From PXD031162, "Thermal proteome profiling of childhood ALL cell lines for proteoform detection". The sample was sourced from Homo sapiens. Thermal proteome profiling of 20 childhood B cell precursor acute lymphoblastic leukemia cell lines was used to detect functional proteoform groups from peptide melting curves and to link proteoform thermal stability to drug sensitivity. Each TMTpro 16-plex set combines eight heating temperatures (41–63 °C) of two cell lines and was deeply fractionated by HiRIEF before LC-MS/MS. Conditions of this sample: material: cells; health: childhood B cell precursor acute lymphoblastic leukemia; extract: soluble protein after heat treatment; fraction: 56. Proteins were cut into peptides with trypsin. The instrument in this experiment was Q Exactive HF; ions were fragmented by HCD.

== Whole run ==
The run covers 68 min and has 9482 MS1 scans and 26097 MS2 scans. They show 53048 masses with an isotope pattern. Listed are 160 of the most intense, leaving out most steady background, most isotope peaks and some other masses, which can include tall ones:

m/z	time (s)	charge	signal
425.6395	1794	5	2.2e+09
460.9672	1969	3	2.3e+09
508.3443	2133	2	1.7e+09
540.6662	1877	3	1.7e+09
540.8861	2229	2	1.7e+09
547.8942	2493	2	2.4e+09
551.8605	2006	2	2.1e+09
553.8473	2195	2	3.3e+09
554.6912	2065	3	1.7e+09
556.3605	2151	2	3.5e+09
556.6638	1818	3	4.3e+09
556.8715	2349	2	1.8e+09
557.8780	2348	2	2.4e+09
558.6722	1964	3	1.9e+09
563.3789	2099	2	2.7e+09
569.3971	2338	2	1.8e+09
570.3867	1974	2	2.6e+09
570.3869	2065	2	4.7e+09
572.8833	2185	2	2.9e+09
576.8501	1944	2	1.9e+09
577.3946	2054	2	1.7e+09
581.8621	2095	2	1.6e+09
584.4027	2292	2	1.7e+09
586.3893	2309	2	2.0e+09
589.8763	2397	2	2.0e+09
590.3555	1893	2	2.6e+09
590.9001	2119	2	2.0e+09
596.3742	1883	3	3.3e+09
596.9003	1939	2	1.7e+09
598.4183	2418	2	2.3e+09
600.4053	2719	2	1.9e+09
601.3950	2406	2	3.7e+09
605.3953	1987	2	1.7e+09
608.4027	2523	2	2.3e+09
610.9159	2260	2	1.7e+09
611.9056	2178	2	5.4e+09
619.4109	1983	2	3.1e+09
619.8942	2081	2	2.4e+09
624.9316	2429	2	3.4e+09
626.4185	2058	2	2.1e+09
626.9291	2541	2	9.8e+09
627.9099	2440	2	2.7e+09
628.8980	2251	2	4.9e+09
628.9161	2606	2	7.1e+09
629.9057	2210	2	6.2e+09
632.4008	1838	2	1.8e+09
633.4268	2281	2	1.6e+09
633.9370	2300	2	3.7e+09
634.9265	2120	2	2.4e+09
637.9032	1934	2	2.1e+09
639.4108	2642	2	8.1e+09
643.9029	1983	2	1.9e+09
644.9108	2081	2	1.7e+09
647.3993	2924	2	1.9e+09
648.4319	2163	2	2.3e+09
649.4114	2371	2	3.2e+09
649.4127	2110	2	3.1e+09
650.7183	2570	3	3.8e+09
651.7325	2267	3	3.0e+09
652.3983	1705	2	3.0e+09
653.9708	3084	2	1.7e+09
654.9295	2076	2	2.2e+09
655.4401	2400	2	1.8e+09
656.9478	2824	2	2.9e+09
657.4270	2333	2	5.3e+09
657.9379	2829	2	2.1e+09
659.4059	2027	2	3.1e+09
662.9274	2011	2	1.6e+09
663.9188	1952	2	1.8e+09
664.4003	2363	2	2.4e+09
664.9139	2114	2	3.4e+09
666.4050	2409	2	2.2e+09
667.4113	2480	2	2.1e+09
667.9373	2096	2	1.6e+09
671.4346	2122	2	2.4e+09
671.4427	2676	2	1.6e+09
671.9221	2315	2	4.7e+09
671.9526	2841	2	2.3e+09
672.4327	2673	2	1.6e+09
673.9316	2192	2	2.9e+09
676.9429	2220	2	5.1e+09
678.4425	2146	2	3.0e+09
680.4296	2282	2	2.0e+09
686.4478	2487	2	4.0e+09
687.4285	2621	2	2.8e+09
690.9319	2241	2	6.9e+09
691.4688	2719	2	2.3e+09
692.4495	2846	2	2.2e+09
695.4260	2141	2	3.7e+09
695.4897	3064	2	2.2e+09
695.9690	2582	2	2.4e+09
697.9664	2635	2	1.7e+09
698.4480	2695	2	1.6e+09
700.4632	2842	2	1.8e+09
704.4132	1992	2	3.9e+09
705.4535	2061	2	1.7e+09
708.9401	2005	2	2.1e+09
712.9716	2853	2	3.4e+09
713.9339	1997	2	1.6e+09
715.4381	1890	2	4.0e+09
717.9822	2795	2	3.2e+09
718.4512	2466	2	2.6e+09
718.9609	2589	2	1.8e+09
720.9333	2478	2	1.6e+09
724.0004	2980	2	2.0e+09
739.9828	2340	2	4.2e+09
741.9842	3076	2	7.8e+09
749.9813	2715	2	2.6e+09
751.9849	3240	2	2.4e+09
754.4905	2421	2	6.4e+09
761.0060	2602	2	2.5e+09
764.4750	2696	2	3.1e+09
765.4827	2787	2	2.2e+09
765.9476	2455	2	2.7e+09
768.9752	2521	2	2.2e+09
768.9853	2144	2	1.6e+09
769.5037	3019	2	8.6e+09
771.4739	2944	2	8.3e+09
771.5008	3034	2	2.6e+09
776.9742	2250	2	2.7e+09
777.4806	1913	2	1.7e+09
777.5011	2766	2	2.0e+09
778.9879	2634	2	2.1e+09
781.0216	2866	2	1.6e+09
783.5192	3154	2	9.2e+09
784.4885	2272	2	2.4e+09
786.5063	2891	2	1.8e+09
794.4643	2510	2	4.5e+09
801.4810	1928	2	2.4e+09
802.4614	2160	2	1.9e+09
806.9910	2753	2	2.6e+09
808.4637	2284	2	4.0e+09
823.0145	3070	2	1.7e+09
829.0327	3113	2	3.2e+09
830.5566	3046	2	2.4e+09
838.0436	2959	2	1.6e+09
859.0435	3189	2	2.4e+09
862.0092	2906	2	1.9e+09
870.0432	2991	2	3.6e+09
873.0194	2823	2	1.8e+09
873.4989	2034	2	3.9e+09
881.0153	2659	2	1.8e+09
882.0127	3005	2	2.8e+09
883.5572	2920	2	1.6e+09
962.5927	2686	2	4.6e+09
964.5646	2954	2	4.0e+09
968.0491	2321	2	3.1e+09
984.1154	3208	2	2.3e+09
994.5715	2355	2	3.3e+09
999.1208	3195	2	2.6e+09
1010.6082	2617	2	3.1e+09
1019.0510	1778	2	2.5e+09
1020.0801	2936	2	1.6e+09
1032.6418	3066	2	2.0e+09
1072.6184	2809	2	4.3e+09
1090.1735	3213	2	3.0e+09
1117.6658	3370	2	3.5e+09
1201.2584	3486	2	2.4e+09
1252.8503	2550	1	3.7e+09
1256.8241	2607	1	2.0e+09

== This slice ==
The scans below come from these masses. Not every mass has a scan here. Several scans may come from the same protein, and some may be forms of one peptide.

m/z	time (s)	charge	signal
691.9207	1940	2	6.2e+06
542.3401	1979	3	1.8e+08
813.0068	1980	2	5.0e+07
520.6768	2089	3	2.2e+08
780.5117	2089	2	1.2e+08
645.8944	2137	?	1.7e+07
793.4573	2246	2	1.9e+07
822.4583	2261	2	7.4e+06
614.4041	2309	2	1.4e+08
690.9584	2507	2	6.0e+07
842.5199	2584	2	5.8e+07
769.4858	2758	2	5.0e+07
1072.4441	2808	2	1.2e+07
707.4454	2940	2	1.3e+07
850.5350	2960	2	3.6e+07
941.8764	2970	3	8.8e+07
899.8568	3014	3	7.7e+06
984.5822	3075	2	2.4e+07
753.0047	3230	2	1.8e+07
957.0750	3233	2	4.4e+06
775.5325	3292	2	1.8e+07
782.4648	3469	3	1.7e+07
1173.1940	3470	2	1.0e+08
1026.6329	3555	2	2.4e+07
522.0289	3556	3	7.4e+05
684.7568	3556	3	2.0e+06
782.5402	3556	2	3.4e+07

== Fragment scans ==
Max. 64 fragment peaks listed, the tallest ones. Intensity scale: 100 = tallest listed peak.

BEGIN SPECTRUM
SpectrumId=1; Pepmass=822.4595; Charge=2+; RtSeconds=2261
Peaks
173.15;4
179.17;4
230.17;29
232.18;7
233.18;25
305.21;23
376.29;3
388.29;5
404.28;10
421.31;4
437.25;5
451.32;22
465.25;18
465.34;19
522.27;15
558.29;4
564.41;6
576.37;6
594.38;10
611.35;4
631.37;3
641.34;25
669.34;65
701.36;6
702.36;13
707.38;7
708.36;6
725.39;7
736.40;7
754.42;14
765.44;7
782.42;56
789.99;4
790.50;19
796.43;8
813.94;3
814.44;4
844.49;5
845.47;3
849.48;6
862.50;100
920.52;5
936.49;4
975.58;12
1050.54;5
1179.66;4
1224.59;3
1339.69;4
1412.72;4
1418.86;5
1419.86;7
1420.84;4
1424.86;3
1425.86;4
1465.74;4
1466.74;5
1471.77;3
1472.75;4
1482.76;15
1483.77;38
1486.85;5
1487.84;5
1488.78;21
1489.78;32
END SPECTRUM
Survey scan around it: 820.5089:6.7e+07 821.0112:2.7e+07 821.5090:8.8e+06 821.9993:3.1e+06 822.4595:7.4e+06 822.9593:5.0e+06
Top candidate: (tmtpro)-C(cam)GFLPGNE(me)K(tmtpro)
Estimated probability: 0.90
Peaks accounted for: y1 (451.32); y2 (594.38); y4 (765.44); y5 (862.50); y6 (975.58); y8 (1179.66); b1 (465.25); b2 (522.27); b3 (669.34); b4 (782.42); b6 (936.49); b7 (1050.54); y2-18 (576.37); y5-18 (844.49); y5-17 (845.47); a1 (437.25); a3 (641.34); a4 (754.42); prec-17^2+ (813.94); tag ion (305.21); prec-17^2+ 13C (814.44)

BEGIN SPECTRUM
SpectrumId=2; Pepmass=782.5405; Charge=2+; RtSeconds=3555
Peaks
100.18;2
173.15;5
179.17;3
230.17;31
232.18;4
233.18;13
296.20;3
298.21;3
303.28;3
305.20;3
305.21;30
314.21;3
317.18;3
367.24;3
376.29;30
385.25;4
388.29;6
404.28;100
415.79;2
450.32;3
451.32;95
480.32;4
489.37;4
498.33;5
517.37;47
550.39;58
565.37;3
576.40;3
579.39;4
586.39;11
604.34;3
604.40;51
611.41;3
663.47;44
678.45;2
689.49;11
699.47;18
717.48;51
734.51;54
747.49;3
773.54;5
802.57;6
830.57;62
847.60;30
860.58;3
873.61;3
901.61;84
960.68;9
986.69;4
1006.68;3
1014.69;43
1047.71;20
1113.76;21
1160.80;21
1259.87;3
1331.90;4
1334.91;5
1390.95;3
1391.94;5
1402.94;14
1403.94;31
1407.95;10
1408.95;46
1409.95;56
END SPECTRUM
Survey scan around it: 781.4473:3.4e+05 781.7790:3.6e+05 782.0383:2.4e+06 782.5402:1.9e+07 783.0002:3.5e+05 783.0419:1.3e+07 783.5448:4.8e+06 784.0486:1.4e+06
Top candidate: (tmtpro)-VLSLLALVK(tmtpro)
Estimated probability: 0.99
Peaks accounted for: y1 (451.32); y2 (550.39); y3 (663.47); y4 (734.51); y5 (847.60); y6 (960.68); y7 (1047.71); y8 (1160.80); b1 (404.28); b2 (517.37); b3 (604.40); b4 (717.48); b5 (830.57); b6 (901.61); b7 (1014.69); b8 (1113.76); y5-17^2+ (415.79); b3-18 (586.39); b4-18 (699.47); a1 (376.29); a2 (489.37); a3 (576.40); a4 (689.49); a5 (802.57); a6 (873.61); a7 (986.69); prec-18^2+ (773.54); internal LSL-18 (296.20); internal LLA (298.21); internal LSL (314.21); internal SLLA (385.25); tag ion (305.21)

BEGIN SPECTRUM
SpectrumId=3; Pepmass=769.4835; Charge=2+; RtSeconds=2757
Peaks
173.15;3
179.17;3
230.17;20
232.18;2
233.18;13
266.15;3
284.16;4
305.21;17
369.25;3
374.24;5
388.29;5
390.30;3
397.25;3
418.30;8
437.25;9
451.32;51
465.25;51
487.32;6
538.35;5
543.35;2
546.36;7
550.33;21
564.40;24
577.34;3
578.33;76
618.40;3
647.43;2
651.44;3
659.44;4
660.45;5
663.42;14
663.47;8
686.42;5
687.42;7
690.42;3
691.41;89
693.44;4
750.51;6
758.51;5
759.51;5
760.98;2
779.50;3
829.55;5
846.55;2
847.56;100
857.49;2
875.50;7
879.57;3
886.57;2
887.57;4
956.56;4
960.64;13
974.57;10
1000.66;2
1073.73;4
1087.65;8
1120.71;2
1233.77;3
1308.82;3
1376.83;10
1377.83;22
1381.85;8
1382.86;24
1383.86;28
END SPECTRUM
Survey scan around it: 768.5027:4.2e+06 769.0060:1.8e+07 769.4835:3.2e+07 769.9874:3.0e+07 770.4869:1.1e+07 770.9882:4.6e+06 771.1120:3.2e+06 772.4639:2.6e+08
Top candidate: (tmtpro)-C(cam)IIPSVIK(tmtpro)
Estimated probability: 0.99
Peaks accounted for: y1 (451.32); y2 (564.40); y3 (663.47); y4 (750.51); y5 (847.56); y6 (960.64); y7 (1073.73); b1 (465.25); b2 (578.33); b3 (691.41); b5 (875.50); b6 (974.57); b7 (1087.65); y5-18 (829.55); b5-18 (857.49); b6-18 (956.56); a1 (437.25); a2 (550.33); a3 (663.42); internal PSV-18 (266.15); internal PSV (284.16); internal IPSV (397.25); tag ion (305.21)

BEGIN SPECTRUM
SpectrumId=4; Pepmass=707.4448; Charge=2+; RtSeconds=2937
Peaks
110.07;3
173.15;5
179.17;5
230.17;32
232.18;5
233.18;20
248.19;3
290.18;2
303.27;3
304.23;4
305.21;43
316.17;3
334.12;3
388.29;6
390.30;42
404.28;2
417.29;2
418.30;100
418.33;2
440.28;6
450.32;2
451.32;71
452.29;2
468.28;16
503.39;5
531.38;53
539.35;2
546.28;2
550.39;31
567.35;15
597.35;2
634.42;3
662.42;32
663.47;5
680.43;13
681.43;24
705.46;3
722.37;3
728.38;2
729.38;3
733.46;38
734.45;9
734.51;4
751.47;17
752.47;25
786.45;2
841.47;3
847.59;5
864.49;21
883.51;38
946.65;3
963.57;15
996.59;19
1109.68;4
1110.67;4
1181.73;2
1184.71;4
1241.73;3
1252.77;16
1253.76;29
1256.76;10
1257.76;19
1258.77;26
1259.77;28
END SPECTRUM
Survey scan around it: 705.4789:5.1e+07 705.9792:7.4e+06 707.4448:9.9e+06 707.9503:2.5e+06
Top candidate: (tmtpro)-IIMAMVK(tmtpro)
Estimated probability: 0.99
Peaks accounted for: y1 (451.32); y2 (550.39); y3 (681.43); y4 (752.47); y5 (883.51); y6 (996.59); b1 (418.30); b2 (531.38); b3 (662.42); b4 (733.46); b6 (963.57); a1 (390.30); a2 (503.39); a3 (634.42); internal IMA (316.17); internal MAM (334.12); tag ion (305.21)

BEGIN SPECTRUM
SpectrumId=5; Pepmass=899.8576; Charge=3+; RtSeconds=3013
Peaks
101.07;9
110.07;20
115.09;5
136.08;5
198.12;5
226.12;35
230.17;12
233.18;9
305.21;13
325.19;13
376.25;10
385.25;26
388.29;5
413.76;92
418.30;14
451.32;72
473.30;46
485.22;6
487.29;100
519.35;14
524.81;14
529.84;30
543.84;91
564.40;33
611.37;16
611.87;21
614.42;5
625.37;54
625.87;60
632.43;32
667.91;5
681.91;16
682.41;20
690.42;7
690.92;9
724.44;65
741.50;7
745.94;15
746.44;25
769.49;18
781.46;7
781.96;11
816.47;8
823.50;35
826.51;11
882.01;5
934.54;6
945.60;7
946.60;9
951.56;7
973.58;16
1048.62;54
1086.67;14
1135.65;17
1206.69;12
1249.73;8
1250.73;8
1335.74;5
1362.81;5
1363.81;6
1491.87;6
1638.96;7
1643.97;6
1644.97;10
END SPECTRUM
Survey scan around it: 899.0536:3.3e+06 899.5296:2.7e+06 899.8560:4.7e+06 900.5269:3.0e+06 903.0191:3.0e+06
Top candidate: (tmtpro)-ITLHGFIYLQASPQVC(cam)LK(tmtpro) picked at isotope +1
Estimated probability: 0.99
Peaks accounted for: y1 (451.32); y2 (564.40); y3 (724.44); y4 (823.50); y5 (951.56); y6 (1048.62); y6^2+ (524.81); y7 (1135.65); y8 (1206.69); b1 (418.30); b2 (519.35); b3 (632.43); b4 (769.49); b4^2+ (385.25); b5 (826.51); b5^2+ (413.76); b6 (973.58); b6^2+ (487.29); b7 (1086.67); b7^2+ (543.84); b8 (1249.73); b8^2+ (625.37); b9 (1362.81); b9^2+ (681.91); b10^2+ (745.94); b11^2+ (781.46); y5-17 (934.54); b3-18 (614.42); a4 (741.50); internal PQ-28 (198.12); internal PQ (226.12); internal PQV (325.19); internal PQVC(cam) (485.22); Q immonium (101.07); H immonium (110.07); Y immonium (136.08); tag ion (305.21); b8^2+ 13C (625.87); b9^2+ 13C (682.41); b10^2+ 13C (746.44); b11^2+ 13C (781.96); b8 13C (1250.73); b9 13C (1363.81)

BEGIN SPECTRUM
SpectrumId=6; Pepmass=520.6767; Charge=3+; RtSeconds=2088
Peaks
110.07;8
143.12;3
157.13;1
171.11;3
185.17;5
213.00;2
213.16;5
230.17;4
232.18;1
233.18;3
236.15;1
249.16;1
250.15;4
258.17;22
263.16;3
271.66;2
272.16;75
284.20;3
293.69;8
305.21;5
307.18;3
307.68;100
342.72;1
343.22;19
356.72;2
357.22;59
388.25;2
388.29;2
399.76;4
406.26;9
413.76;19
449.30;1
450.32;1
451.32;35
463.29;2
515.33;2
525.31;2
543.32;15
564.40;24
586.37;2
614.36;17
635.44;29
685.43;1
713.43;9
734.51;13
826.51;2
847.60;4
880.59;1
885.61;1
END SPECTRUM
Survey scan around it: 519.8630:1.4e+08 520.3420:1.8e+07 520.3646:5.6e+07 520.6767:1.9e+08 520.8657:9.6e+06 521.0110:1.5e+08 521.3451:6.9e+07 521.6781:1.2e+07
Top candidate: (tmtpro)-THAVLVALK(tmtpro)
Estimated probability: 0.99
Peaks accounted for: y1 (451.32); y2 (564.40); y3 (635.44); y4 (734.51); y5 (847.60); b1 (406.26); b2 (543.32); b2^2+ (272.16); b3 (614.36); b3^2+ (307.68); b4 (713.43); b4^2+ (357.22); b5 (826.51); b5^2+ (413.76); b6^2+ (463.29); b2-18 (525.31); b2-18^2+ (263.16); a2 (515.33); a3 (586.37); a4 (685.43); internal AV-28 (143.12); internal AV (171.11); internal VL-28 (185.17); internal VL (213.16); internal AVL (284.20); H immonium (110.07); tag ion (305.21)

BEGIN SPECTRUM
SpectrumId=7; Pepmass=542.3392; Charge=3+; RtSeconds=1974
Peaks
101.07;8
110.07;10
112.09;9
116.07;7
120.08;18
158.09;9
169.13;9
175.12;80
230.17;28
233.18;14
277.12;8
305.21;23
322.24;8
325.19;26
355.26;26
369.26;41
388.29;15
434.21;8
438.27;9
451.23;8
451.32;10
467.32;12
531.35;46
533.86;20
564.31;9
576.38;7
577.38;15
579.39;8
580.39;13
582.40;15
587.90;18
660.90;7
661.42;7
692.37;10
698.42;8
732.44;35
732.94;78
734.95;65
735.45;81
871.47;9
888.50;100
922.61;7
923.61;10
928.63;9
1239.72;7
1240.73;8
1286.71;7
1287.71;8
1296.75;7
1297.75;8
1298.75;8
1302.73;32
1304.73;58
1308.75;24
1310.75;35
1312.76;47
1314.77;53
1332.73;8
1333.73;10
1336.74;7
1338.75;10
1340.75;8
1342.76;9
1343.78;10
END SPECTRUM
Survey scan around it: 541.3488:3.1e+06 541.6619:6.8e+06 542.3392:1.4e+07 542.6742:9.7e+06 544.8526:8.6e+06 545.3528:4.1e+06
Top candidate: (tmtpro)-K(tmtpro)PVQIFER
Estimated probability: 0.99
Peaks accounted for: y1 (175.12); y3 (451.23); y4 (564.31); y5 (692.37); y7 (888.50); b1^2+ (369.26); b3^2+ (467.32); b4^2+ (531.35); b5^2+ (587.90); y1-17 (158.09); y3-17 (434.21); y7-17 (871.47); internal PVQ (325.19); internal PVQI (438.27); Q immonium (101.07); R-17 immonium (112.09); F immonium (120.08); tag ion (305.21)

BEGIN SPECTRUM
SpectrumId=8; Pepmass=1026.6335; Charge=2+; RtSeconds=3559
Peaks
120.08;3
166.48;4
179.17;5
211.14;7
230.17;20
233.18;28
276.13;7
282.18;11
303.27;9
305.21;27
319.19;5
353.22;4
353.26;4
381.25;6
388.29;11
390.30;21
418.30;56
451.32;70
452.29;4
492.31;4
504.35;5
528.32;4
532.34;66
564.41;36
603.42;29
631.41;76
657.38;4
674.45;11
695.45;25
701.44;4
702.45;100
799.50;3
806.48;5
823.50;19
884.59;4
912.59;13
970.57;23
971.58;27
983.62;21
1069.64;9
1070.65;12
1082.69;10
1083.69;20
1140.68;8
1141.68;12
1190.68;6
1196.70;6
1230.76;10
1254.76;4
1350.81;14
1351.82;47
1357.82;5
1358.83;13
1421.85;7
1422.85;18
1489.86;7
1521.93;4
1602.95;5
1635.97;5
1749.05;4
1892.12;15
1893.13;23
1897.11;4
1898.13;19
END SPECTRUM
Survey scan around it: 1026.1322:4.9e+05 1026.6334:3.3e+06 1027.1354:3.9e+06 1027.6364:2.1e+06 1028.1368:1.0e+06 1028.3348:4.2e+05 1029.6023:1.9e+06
Top candidate: (tmtpro)-LNVAPLAVFQMLK(tmtpro)
Estimated probability: 0.99
Peaks accounted for: y1 (451.32); y2 (564.41); y3 (695.45); y4 (823.50); y5 (970.57); y6 (1069.64); y7 (1140.68); y9 (1350.81); y10 (1421.85); b1 (418.30); b2 (532.34); b3 (631.41); b4 (702.45); b5 (799.50); b6 (912.59); b7 (983.62); b8 (1082.69); b10 (1357.82); y4-17 (806.48); a1 (390.30); a2 (504.35); a3 (603.42); a4 (674.45); a6 (884.59); internal PL (211.14); internal FQ (276.13); internal APL (282.18); internal APLA (353.22); internal VAPL (381.25); internal PLAVF (528.32); F immonium (120.08); tag ion (305.21); y5 13C (971.58)

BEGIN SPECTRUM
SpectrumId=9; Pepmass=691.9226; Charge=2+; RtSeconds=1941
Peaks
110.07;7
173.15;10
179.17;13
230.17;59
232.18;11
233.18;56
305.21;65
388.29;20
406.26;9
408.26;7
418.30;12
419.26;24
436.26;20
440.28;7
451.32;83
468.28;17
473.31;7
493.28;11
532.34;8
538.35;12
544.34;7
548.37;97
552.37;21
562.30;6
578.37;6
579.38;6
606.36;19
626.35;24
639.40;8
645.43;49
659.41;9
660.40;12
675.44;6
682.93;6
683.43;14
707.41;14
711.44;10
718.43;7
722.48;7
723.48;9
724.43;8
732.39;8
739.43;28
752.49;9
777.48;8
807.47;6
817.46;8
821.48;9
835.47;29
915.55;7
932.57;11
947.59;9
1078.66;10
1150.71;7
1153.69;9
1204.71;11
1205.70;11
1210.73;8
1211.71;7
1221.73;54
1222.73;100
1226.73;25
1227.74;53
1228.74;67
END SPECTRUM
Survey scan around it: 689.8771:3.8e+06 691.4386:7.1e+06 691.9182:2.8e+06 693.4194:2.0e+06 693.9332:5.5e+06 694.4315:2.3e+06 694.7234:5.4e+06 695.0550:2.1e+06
Top candidate: (tmtpro)-MGLTQPK(tmtpro)
Estimated probability: 0.98
Peaks accounted for: y1 (451.32); y2 (548.37); y4 (777.48); y6 (947.59); b1 (436.26); b2 (493.28); b3 (606.36); b4 (707.41); b5 (835.47); y3-17 (659.41); b5-18 (817.46); a1 (408.26); a3 (578.37); a5 (807.47); tag ion (305.21)

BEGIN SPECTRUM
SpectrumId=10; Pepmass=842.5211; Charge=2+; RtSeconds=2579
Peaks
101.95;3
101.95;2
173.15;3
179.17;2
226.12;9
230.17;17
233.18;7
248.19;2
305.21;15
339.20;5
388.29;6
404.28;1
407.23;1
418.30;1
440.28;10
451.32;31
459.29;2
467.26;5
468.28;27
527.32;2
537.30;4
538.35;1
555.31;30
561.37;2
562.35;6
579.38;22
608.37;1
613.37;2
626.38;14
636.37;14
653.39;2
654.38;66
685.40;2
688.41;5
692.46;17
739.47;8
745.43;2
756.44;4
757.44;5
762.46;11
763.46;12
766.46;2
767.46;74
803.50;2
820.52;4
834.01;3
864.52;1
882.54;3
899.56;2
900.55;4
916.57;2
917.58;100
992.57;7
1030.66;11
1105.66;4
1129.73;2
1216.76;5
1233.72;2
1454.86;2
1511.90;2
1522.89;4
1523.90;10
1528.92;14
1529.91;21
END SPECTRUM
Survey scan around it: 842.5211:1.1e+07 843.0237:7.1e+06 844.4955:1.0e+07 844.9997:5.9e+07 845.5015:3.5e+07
Top candidate: (tmtpro)-YSVIPQIQK(tmtpro)
Estimated probability: 0.99
Peaks accounted for: y1 (451.32); y2 (579.38); y3 (692.46); y4 (820.52); y5 (917.58); y5^2+ (459.29); y6 (1030.66); y7 (1129.73); y8 (1216.76); b1 (468.28); b2 (555.31); b3 (654.38); b4 (767.46); b5 (864.52); b6 (992.57); b7 (1105.66); b8 (1233.72); y2-18 (561.37); y2-17 (562.35); y4-17 (803.50); y5-17 (900.55); b2-18 (537.30); b3-18 (636.37); a1 (440.28); a2 (527.32); a3 (626.38); a4 (739.47); prec-17^2+ (834.01); internal PQ (226.12); internal IPQ (339.20); internal PQIQ (467.26); tag ion (305.21)

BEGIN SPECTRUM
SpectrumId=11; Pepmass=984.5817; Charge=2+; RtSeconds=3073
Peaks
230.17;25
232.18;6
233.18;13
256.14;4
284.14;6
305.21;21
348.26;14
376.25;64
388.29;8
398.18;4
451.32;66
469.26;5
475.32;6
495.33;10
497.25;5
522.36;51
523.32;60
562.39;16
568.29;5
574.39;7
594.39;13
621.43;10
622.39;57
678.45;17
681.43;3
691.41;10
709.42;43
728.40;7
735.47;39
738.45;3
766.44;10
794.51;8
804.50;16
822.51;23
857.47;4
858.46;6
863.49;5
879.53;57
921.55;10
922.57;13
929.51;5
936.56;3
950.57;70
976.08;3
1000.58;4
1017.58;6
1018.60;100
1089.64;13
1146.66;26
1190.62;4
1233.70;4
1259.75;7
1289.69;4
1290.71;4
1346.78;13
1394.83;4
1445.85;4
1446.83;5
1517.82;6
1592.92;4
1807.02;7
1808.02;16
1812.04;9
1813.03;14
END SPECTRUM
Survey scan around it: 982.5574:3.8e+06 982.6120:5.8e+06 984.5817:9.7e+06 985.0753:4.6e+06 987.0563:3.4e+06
Top candidate: (tmtpro)-AFVSLGAPWGGVAK(tmtpro)
Estimated probability: 0.99
Peaks accounted for: y1 (451.32); y2 (522.36); y3 (621.43); y4 (678.45); y5 (735.47); y6 (921.55); y7 (1018.60); y8 (1089.64); y9 (1146.66); y10 (1259.75); y11 (1346.78); y12 (1445.85); y13 (1592.92); b1 (376.25); b2 (523.32); b3 (622.39); b4 (709.42); b5 (822.51); b6 (879.53); b7 (950.57); b9 (1233.70); b10 (1290.71); b4-18 (691.41); b5-18 (804.50); a1 (348.26); a2 (495.33); a3 (594.39); a4 (681.43); a5 (794.51); a7 (922.57); prec-17^2+ (976.08); internal PW-28 (256.14); internal PW (284.14); internal PWGG (398.18); internal PWGGV (497.25); internal PWGGVA (568.29); tag ion (305.21)

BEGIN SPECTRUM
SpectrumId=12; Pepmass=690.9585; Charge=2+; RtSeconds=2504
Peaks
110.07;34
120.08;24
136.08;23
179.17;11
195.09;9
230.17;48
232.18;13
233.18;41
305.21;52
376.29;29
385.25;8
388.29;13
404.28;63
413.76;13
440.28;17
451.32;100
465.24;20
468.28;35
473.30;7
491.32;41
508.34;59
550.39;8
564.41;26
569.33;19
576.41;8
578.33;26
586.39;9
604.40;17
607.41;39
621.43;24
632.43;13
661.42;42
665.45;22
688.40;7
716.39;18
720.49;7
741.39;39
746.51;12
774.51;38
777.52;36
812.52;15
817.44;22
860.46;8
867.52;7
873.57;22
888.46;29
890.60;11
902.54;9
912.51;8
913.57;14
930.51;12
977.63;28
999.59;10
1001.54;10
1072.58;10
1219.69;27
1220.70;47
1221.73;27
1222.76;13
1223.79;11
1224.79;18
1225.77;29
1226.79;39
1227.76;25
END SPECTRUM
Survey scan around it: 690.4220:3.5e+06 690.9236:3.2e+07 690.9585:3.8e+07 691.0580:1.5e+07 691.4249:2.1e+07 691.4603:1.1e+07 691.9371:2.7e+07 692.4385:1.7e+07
Top candidate: (tmtpro)-VSIGIVGK(tmtpro)
Estimated probability: 0.99
Peaks accounted for: y1 (451.32); y2 (508.34); y3 (607.41); y4 (720.49); y5 (777.52); y6 (890.60); y7 (977.63); b1 (404.28); b2 (491.32); b3 (604.40); b4 (661.42); b5 (774.51); b6 (873.57); b2-18 (473.30); b3-18 (586.39); a1 (376.29); a3 (576.41); a5 (746.51); tag ion (305.21)

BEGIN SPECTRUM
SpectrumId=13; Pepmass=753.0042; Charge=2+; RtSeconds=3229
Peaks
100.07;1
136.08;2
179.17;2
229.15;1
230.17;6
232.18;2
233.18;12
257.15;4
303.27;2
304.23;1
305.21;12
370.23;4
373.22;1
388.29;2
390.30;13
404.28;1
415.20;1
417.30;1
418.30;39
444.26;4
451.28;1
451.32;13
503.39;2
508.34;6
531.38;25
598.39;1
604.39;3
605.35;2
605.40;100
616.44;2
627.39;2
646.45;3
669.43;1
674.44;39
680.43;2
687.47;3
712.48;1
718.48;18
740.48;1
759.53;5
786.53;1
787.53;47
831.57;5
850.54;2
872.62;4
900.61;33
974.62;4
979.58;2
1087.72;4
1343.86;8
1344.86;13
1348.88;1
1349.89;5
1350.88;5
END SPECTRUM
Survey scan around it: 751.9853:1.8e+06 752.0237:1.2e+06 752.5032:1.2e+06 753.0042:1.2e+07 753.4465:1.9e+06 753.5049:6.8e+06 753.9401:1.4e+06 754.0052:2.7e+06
Top candidate: (tmtpro)-LLE(me)LLPGK(tmtpro)
Estimated probability: 0.90
Peaks accounted for: y1 (451.32); y2 (508.34); y3 (605.40); y4 (718.48); y5 (831.57); y6 (974.62); y7 (1087.72); b1 (418.30); b2 (531.38); b3 (674.44); b4 (787.53); b5 (900.61); a1 (390.30); a2 (503.39); a3 (646.45); a4 (759.53); a5 (872.62); internal LE(me)-28 (229.15); internal LE(me) (257.15); internal LE(me)L (370.23); tag ion (305.21)

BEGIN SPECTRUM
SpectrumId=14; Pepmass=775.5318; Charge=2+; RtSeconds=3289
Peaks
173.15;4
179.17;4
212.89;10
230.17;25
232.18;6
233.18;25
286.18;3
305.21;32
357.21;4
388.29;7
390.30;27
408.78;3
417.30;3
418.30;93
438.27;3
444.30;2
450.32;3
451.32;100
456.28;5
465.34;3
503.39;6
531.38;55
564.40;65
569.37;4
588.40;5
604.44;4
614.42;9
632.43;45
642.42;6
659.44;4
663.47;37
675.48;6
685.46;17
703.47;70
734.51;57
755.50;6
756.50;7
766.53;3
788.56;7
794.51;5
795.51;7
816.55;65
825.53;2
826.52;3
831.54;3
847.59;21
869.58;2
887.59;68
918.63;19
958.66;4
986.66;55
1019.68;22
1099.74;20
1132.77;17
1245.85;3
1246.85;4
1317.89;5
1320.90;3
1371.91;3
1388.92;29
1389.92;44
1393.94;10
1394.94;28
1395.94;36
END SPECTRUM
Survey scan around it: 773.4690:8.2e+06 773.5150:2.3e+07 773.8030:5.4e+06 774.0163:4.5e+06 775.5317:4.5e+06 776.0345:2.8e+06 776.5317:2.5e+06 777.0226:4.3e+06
Top candidate: (tmtpro)-LLTAIAVIK(tmtpro)
Estimated probability: 0.99
Peaks accounted for: y1 (451.32); y2 (564.40); y3 (663.47); y4 (734.51); y5 (847.59); y6 (918.63); y7 (1019.68); y8 (1132.77); b1 (418.30); b2 (531.38); b3 (632.43); b4 (703.47); b5 (816.55); b6 (887.59); b7 (986.66); b8 (1099.74); b3-18 (614.42); b4-18 (685.46); b6-18 (869.58); a1 (390.30); a2 (503.39); a3 (604.44); a4 (675.48); a5 (788.56); a7 (958.66); prec-18^2+ (766.53); internal LTA (286.18); internal TAIA (357.21); tag ion (305.21)

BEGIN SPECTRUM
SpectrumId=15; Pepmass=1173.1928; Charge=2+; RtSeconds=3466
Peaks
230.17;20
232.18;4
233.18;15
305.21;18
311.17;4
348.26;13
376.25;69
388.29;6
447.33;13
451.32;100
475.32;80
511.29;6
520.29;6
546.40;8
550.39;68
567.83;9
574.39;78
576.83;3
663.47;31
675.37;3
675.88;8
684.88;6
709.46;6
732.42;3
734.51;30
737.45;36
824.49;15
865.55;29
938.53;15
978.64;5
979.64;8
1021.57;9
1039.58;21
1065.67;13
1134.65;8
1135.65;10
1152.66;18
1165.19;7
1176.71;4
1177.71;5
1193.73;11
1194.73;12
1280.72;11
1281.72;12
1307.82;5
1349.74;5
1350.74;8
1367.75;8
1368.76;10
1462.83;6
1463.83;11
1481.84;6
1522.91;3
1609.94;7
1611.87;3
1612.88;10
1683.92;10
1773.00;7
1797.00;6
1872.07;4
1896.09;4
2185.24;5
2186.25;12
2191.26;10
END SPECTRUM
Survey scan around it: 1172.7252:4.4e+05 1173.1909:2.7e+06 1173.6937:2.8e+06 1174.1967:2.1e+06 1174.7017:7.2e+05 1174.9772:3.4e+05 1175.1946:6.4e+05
Top candidate: (tmtpro)-AVVYSNTIQSIMAIVK(tmtpro)
Estimated probability: 0.99
Peaks accounted for: y1 (451.32); y2 (550.39); y3 (663.47); y4 (734.51); y5 (865.55); y6 (978.64); y7 (1065.67); y8 (1193.73); b1 (376.25); b2 (475.32); b3 (574.39); b4 (737.45); b5 (824.49); b6 (938.53); b7 (1039.58); b8 (1152.66); b9 (1280.72); b10 (1367.75); b12 (1611.87); y8-17 (1176.71); b7-18 (1021.57); b8-18 (1134.65); b10-18 (1349.74); b11-18 (1462.83); a1 (348.26); a2 (447.33); a3 (546.40); a4 (709.46); tag ion (305.21); b8-18 13C (1135.65); y8-17 13C (1177.71); y8 13C (1194.73); b9 13C (1281.72); b10-18 13C (1350.74); b10 13C (1368.76); b11-18 13C (1463.83)

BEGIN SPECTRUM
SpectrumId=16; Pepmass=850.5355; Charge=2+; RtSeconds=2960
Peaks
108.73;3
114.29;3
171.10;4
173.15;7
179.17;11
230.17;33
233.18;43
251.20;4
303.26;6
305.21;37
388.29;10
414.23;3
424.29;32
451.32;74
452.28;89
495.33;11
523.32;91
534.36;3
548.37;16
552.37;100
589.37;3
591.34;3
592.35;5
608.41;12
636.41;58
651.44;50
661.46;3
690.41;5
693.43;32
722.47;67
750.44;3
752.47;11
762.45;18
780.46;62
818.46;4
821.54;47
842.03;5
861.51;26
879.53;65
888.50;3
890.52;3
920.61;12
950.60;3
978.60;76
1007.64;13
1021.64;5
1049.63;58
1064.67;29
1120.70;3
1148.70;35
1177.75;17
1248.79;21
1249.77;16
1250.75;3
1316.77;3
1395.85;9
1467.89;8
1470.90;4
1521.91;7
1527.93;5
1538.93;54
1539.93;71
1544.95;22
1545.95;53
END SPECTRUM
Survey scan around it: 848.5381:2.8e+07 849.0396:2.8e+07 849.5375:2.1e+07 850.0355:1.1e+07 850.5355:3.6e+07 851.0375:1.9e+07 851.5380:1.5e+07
Top candidate: (tmtpro)-FALGSVVAVTK(tmtpro)
Estimated probability: 0.99
Peaks accounted for: y1 (451.32); y2 (552.37); y3 (651.44); y4 (722.47); y5 (821.54); y6 (920.61); y7 (1007.64); y8 (1064.67); y9 (1177.75); y10 (1248.79); b1 (452.28); b2 (523.32); b3 (636.41); b4 (693.43); b5 (780.46); b6 (879.53); b7 (978.60); b8 (1049.63); b9 (1148.70); y2-18 (534.36); b5-18 (762.45); b6-18 (861.51); a1 (424.29); a2 (495.33); a3 (608.41); a5 (752.47); a7 (950.60); a8 (1021.64); a9 (1120.70); prec-17^2+ (842.03); tag ion (305.21)

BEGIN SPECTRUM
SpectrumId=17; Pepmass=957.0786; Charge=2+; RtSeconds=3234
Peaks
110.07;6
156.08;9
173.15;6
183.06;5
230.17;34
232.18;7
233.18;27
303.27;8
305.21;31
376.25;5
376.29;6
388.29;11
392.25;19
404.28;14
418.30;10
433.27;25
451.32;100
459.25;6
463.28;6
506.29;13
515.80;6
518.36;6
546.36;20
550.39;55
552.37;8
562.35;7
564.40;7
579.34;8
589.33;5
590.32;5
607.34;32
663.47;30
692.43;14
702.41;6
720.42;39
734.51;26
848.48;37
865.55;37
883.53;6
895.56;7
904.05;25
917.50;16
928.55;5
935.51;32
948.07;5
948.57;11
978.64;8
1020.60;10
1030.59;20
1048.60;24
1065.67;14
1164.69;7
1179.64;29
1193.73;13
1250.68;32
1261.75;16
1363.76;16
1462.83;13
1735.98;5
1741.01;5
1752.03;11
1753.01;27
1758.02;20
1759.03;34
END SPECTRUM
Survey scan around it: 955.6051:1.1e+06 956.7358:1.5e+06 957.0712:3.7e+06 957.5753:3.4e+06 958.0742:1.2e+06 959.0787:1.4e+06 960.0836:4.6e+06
Compared with scan 15, the neutral mass is about 432.23 Da lighter. The peaks in common include that scan's y1, y2, y3, y4, y5, y6, y7 and y8. Moved by the same mass: scan 15's b5 to 392.25 (b1 here), b6 to 506.29 (b2 here), b7 to 607.34 (b3 here), b8 to 720.42 (b4 here), b9 to 848.48 (b5 here).
Top candidate: (tmtpro)-SNTIQSIMAIVK(tmtpro)
Estimated probability: 0.99
Peaks accounted for: y1 (451.32); y2 (550.39); y3 (663.47); y4 (734.51); y5 (865.55); y6 (978.64); y7 (1065.67); y8 (1193.73); b1 (392.25); b2 (506.29); b3 (607.34); b4 (720.42); b5 (848.48); b6 (935.51); b7 (1048.60); b8 (1179.64); b9 (1250.68); b10 (1363.76); b11 (1462.83); b3-18 (589.33); b4-18 (702.41); b6-18 (917.50); b7-18 (1030.59); a3 (579.34); a4 (692.43); a7 (1020.60); prec-18^2+ (948.07); tag ion (305.21); prec-18^2+ 13C (948.57)

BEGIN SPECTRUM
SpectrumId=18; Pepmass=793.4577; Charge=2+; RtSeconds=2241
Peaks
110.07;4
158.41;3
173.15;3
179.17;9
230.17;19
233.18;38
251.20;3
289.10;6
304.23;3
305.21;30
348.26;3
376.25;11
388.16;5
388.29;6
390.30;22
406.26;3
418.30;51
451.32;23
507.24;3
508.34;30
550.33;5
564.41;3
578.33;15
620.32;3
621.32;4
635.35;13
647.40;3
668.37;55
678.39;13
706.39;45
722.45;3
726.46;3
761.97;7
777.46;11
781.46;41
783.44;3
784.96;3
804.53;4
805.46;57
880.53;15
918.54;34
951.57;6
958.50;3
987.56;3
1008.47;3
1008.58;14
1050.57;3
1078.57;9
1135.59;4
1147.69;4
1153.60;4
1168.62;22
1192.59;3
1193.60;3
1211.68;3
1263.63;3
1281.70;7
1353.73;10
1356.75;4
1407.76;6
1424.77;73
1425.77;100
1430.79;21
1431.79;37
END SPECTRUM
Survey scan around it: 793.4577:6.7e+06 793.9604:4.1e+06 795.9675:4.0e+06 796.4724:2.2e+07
Top candidate: (tmtpro)-LC(cam)GAVIC(cam)GK(tmtpro)
Estimated probability: 0.99
Peaks accounted for: y1 (451.32); y2 (508.34); y3 (668.37); y4 (781.46); y5 (880.53); y6 (951.57); y7 (1008.58); y8 (1168.62); b1 (418.30); b2 (578.33); b3 (635.35); b4 (706.39); b5 (805.46); b6 (918.54); b7 (1078.57); b8 (1135.59); a1 (390.30); a2 (550.33); a4 (678.39); a5 (777.46); a7 (1050.57); internal C(cam)GA (289.10); internal C(cam)GAV (388.16); tag ion (305.21)

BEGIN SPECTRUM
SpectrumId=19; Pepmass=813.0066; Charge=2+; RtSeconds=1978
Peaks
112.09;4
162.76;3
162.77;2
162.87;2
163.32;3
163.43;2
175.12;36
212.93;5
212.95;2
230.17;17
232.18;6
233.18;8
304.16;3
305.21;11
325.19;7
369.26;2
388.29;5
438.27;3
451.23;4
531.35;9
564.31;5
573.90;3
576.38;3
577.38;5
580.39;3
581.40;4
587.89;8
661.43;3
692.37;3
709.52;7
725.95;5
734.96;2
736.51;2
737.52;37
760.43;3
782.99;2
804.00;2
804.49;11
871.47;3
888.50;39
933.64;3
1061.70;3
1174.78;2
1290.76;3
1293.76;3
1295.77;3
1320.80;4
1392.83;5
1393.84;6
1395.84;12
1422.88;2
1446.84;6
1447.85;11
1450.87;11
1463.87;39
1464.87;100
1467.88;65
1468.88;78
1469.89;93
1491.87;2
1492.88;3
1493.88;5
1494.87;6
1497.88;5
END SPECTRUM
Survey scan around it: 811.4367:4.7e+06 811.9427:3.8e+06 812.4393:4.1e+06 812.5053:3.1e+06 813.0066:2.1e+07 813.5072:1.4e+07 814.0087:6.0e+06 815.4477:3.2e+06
Same neutral mass as scan 7, in a different charge state and at about the same time. The peaks in common include that scan's b4^2+, b5^2+, y1, y3, y4, y5 and y7.
Top candidate: (tmtpro)-K(tmtpro)PVQIFER
Estimated probability: 0.99
Peaks accounted for: y1 (175.12); y2 (304.16); y3 (451.23); y4 (564.31); y5 (692.37); y7 (888.50); b1 (737.52); b3 (933.64); b4 (1061.70); b4^2+ (531.35); b5 (1174.78); b5^2+ (587.89); b6^2+ (661.43); b7^2+ (725.95); y7-17 (871.47); a1 (709.52); prec-18^2+ (804.00); prec-17^2+ (804.49); internal PVQ (325.19); internal PVQI (438.27); R-17 immonium (112.09); tag ion (305.21)

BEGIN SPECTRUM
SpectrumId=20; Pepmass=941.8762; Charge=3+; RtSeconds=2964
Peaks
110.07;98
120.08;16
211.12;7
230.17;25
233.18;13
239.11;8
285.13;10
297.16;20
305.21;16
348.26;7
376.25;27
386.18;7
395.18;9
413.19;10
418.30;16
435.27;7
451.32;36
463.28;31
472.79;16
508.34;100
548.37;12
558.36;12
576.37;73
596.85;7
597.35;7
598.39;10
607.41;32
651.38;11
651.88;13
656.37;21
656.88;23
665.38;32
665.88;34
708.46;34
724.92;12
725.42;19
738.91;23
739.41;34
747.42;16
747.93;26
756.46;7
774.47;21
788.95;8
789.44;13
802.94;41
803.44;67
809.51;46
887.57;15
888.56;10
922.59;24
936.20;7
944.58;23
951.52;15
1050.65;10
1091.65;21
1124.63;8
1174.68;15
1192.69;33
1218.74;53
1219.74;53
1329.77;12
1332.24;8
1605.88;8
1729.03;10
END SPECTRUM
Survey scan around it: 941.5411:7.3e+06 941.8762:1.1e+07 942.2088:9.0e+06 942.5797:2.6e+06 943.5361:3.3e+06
Top candidate: (tmtpro)-ASLPTLGFTHFQPAQLTTVGK(tmtpro) picked at isotope +1
Estimated probability: 0.85
Peaks accounted for: y1 (451.32); y2 (508.34); y3 (607.41); y4 (708.46); y5 (809.51); y6 (922.59); y7 (1050.65); y9 (1218.74); b1 (376.25); b2 (463.28); b3 (576.37); b5 (774.47); b7 (944.58); b8 (1091.65); b9 (1192.69); b10^2+ (665.38); b11^2+ (738.91); b12^2+ (802.94); b3-18 (558.36); b5-18 (756.46); b9-18 (1174.68); b10-18^2+ (656.37); a1 (348.26); a3 (548.37); internal TH-28 (211.12); internal TH (239.11); internal HF (285.13); internal QPA (297.16); internal FTH (386.18); internal HFQ (413.19); H immonium (110.07); F immonium (120.08); tag ion (305.21); b10-18^2+ 13C (656.88); b10^2+ 13C (665.88); b11^2+ 13C (739.41); b12^2+ 13C (803.44); y9 13C (1219.74)

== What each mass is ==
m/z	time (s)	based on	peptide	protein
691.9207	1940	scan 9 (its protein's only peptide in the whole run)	(tmtpro)-MGLTQPK(tmtpro)	AFG2B (rests on one peptide)
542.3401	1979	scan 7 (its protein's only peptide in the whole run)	(tmtpro)-K(tmtpro)PVQIFER	DGUOK (rests on one peptide)
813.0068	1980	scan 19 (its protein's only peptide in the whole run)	(tmtpro)-K(tmtpro)PVQIFER	DGUOK (rests on one peptide)
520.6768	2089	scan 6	(tmtpro)-THAVLVALK(tmtpro)	PSMA1
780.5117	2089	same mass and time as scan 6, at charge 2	(tmtpro)-THAVLVALK(tmtpro)	PSMA1
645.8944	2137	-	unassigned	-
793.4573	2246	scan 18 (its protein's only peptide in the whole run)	(tmtpro)-LC(cam)GAVIC(cam)GK(tmtpro)	FGD3 (rests on one peptide)
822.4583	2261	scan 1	(tmtpro)-C(cam)GFLPGNE(me)K(tmtpro)	PSME2
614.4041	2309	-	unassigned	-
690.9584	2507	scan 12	(tmtpro)-VSIGIVGK(tmtpro)	PSMA1
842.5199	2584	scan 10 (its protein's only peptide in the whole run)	(tmtpro)-YSVIPQIQK(tmtpro)	FBXO4 (rests on one peptide)
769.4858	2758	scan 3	(tmtpro)-C(cam)IIPSVIK(tmtpro)	ACTR10
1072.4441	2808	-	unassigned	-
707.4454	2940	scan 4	(tmtpro)-IIMAMVK(tmtpro)	ADSL
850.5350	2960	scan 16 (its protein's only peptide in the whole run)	(tmtpro)-FALGSVVAVTK(tmtpro)	EXOSC10 (rests on one peptide)
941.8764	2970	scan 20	(tmtpro)-ASLPTLGFTHFQPAQLTTVGK(tmtpro) picked at isotope +1	ADSL
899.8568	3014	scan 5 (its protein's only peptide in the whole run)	(tmtpro)-ITLHGFIYLQASPQVC(cam)LK(tmtpro) picked at isotope +1	DGUOK (rests on one peptide)
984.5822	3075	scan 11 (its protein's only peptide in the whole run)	(tmtpro)-AFVSLGAPWGGVAK(tmtpro)	PLA2G15 (rests on one peptide)
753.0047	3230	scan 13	(tmtpro)-LLE(me)LLPGK(tmtpro)	CPSF7
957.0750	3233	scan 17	(tmtpro)-SNTIQSIMAIVK(tmtpro)	GNAI2
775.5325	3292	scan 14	(tmtpro)-LLTAIAVIK(tmtpro)	CPSF7
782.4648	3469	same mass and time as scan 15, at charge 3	(tmtpro)-AVVYSNTIQSIMAIVK(tmtpro)	GNAI2
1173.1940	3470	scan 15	(tmtpro)-AVVYSNTIQSIMAIVK(tmtpro)	GNAI2
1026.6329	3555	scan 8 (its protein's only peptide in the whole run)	(tmtpro)-LNVAPLAVFQMLK(tmtpro)	MZT2A (or a close relative) (rests on one peptide)
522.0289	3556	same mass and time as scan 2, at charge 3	(tmtpro)-VLSLLALVK(tmtpro)	PSME2
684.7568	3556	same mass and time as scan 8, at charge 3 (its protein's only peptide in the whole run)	(tmtpro)-LNVAPLAVFQMLK(tmtpro)	MZT2A (or a close relative) (rests on one peptide)
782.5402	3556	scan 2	(tmtpro)-VLSLLALVK(tmtpro)	PSME2

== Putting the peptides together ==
- Scans 1 and 2: 2 peptides of Proteasome activator complex subunit 2 (PSME2, Q9UL46). These scans cover residues 91-108 of its 239 residues.
- Scans 4 and 20: 2 peptides of Adenylosuccinate lyase (ADSL, P30566). These scans cover residues 150-170 and 385-391 of its 484 residues.
- Scans 5, 7 and 19: 2 peptides of Deoxyguanosine kinase, mitochondrial (DGUOK, Q16854). These scans cover residues 135-142 and 184-201 of its 277 residues.
- Scans 6 and 12: 2 peptides of Proteasome subunit alpha type-1 (PSMA1, P25786). These scans cover residues 42-50 and 210-217 of its 263 residues.
- Scans 13 and 14: 2 peptides of Cleavage and polyadenylation specificity factor subunit 7 (CPSF7, Q8N684). These scans cover residues 141-148 and 371-379 of its 471 residues.
- Scans 15 and 17: 2 peptides of Guanine nucleotide-binding protein G(i) subunit alpha-2 (GNAI2, P04899). These scans cover residues 71-86 of its 355 residues.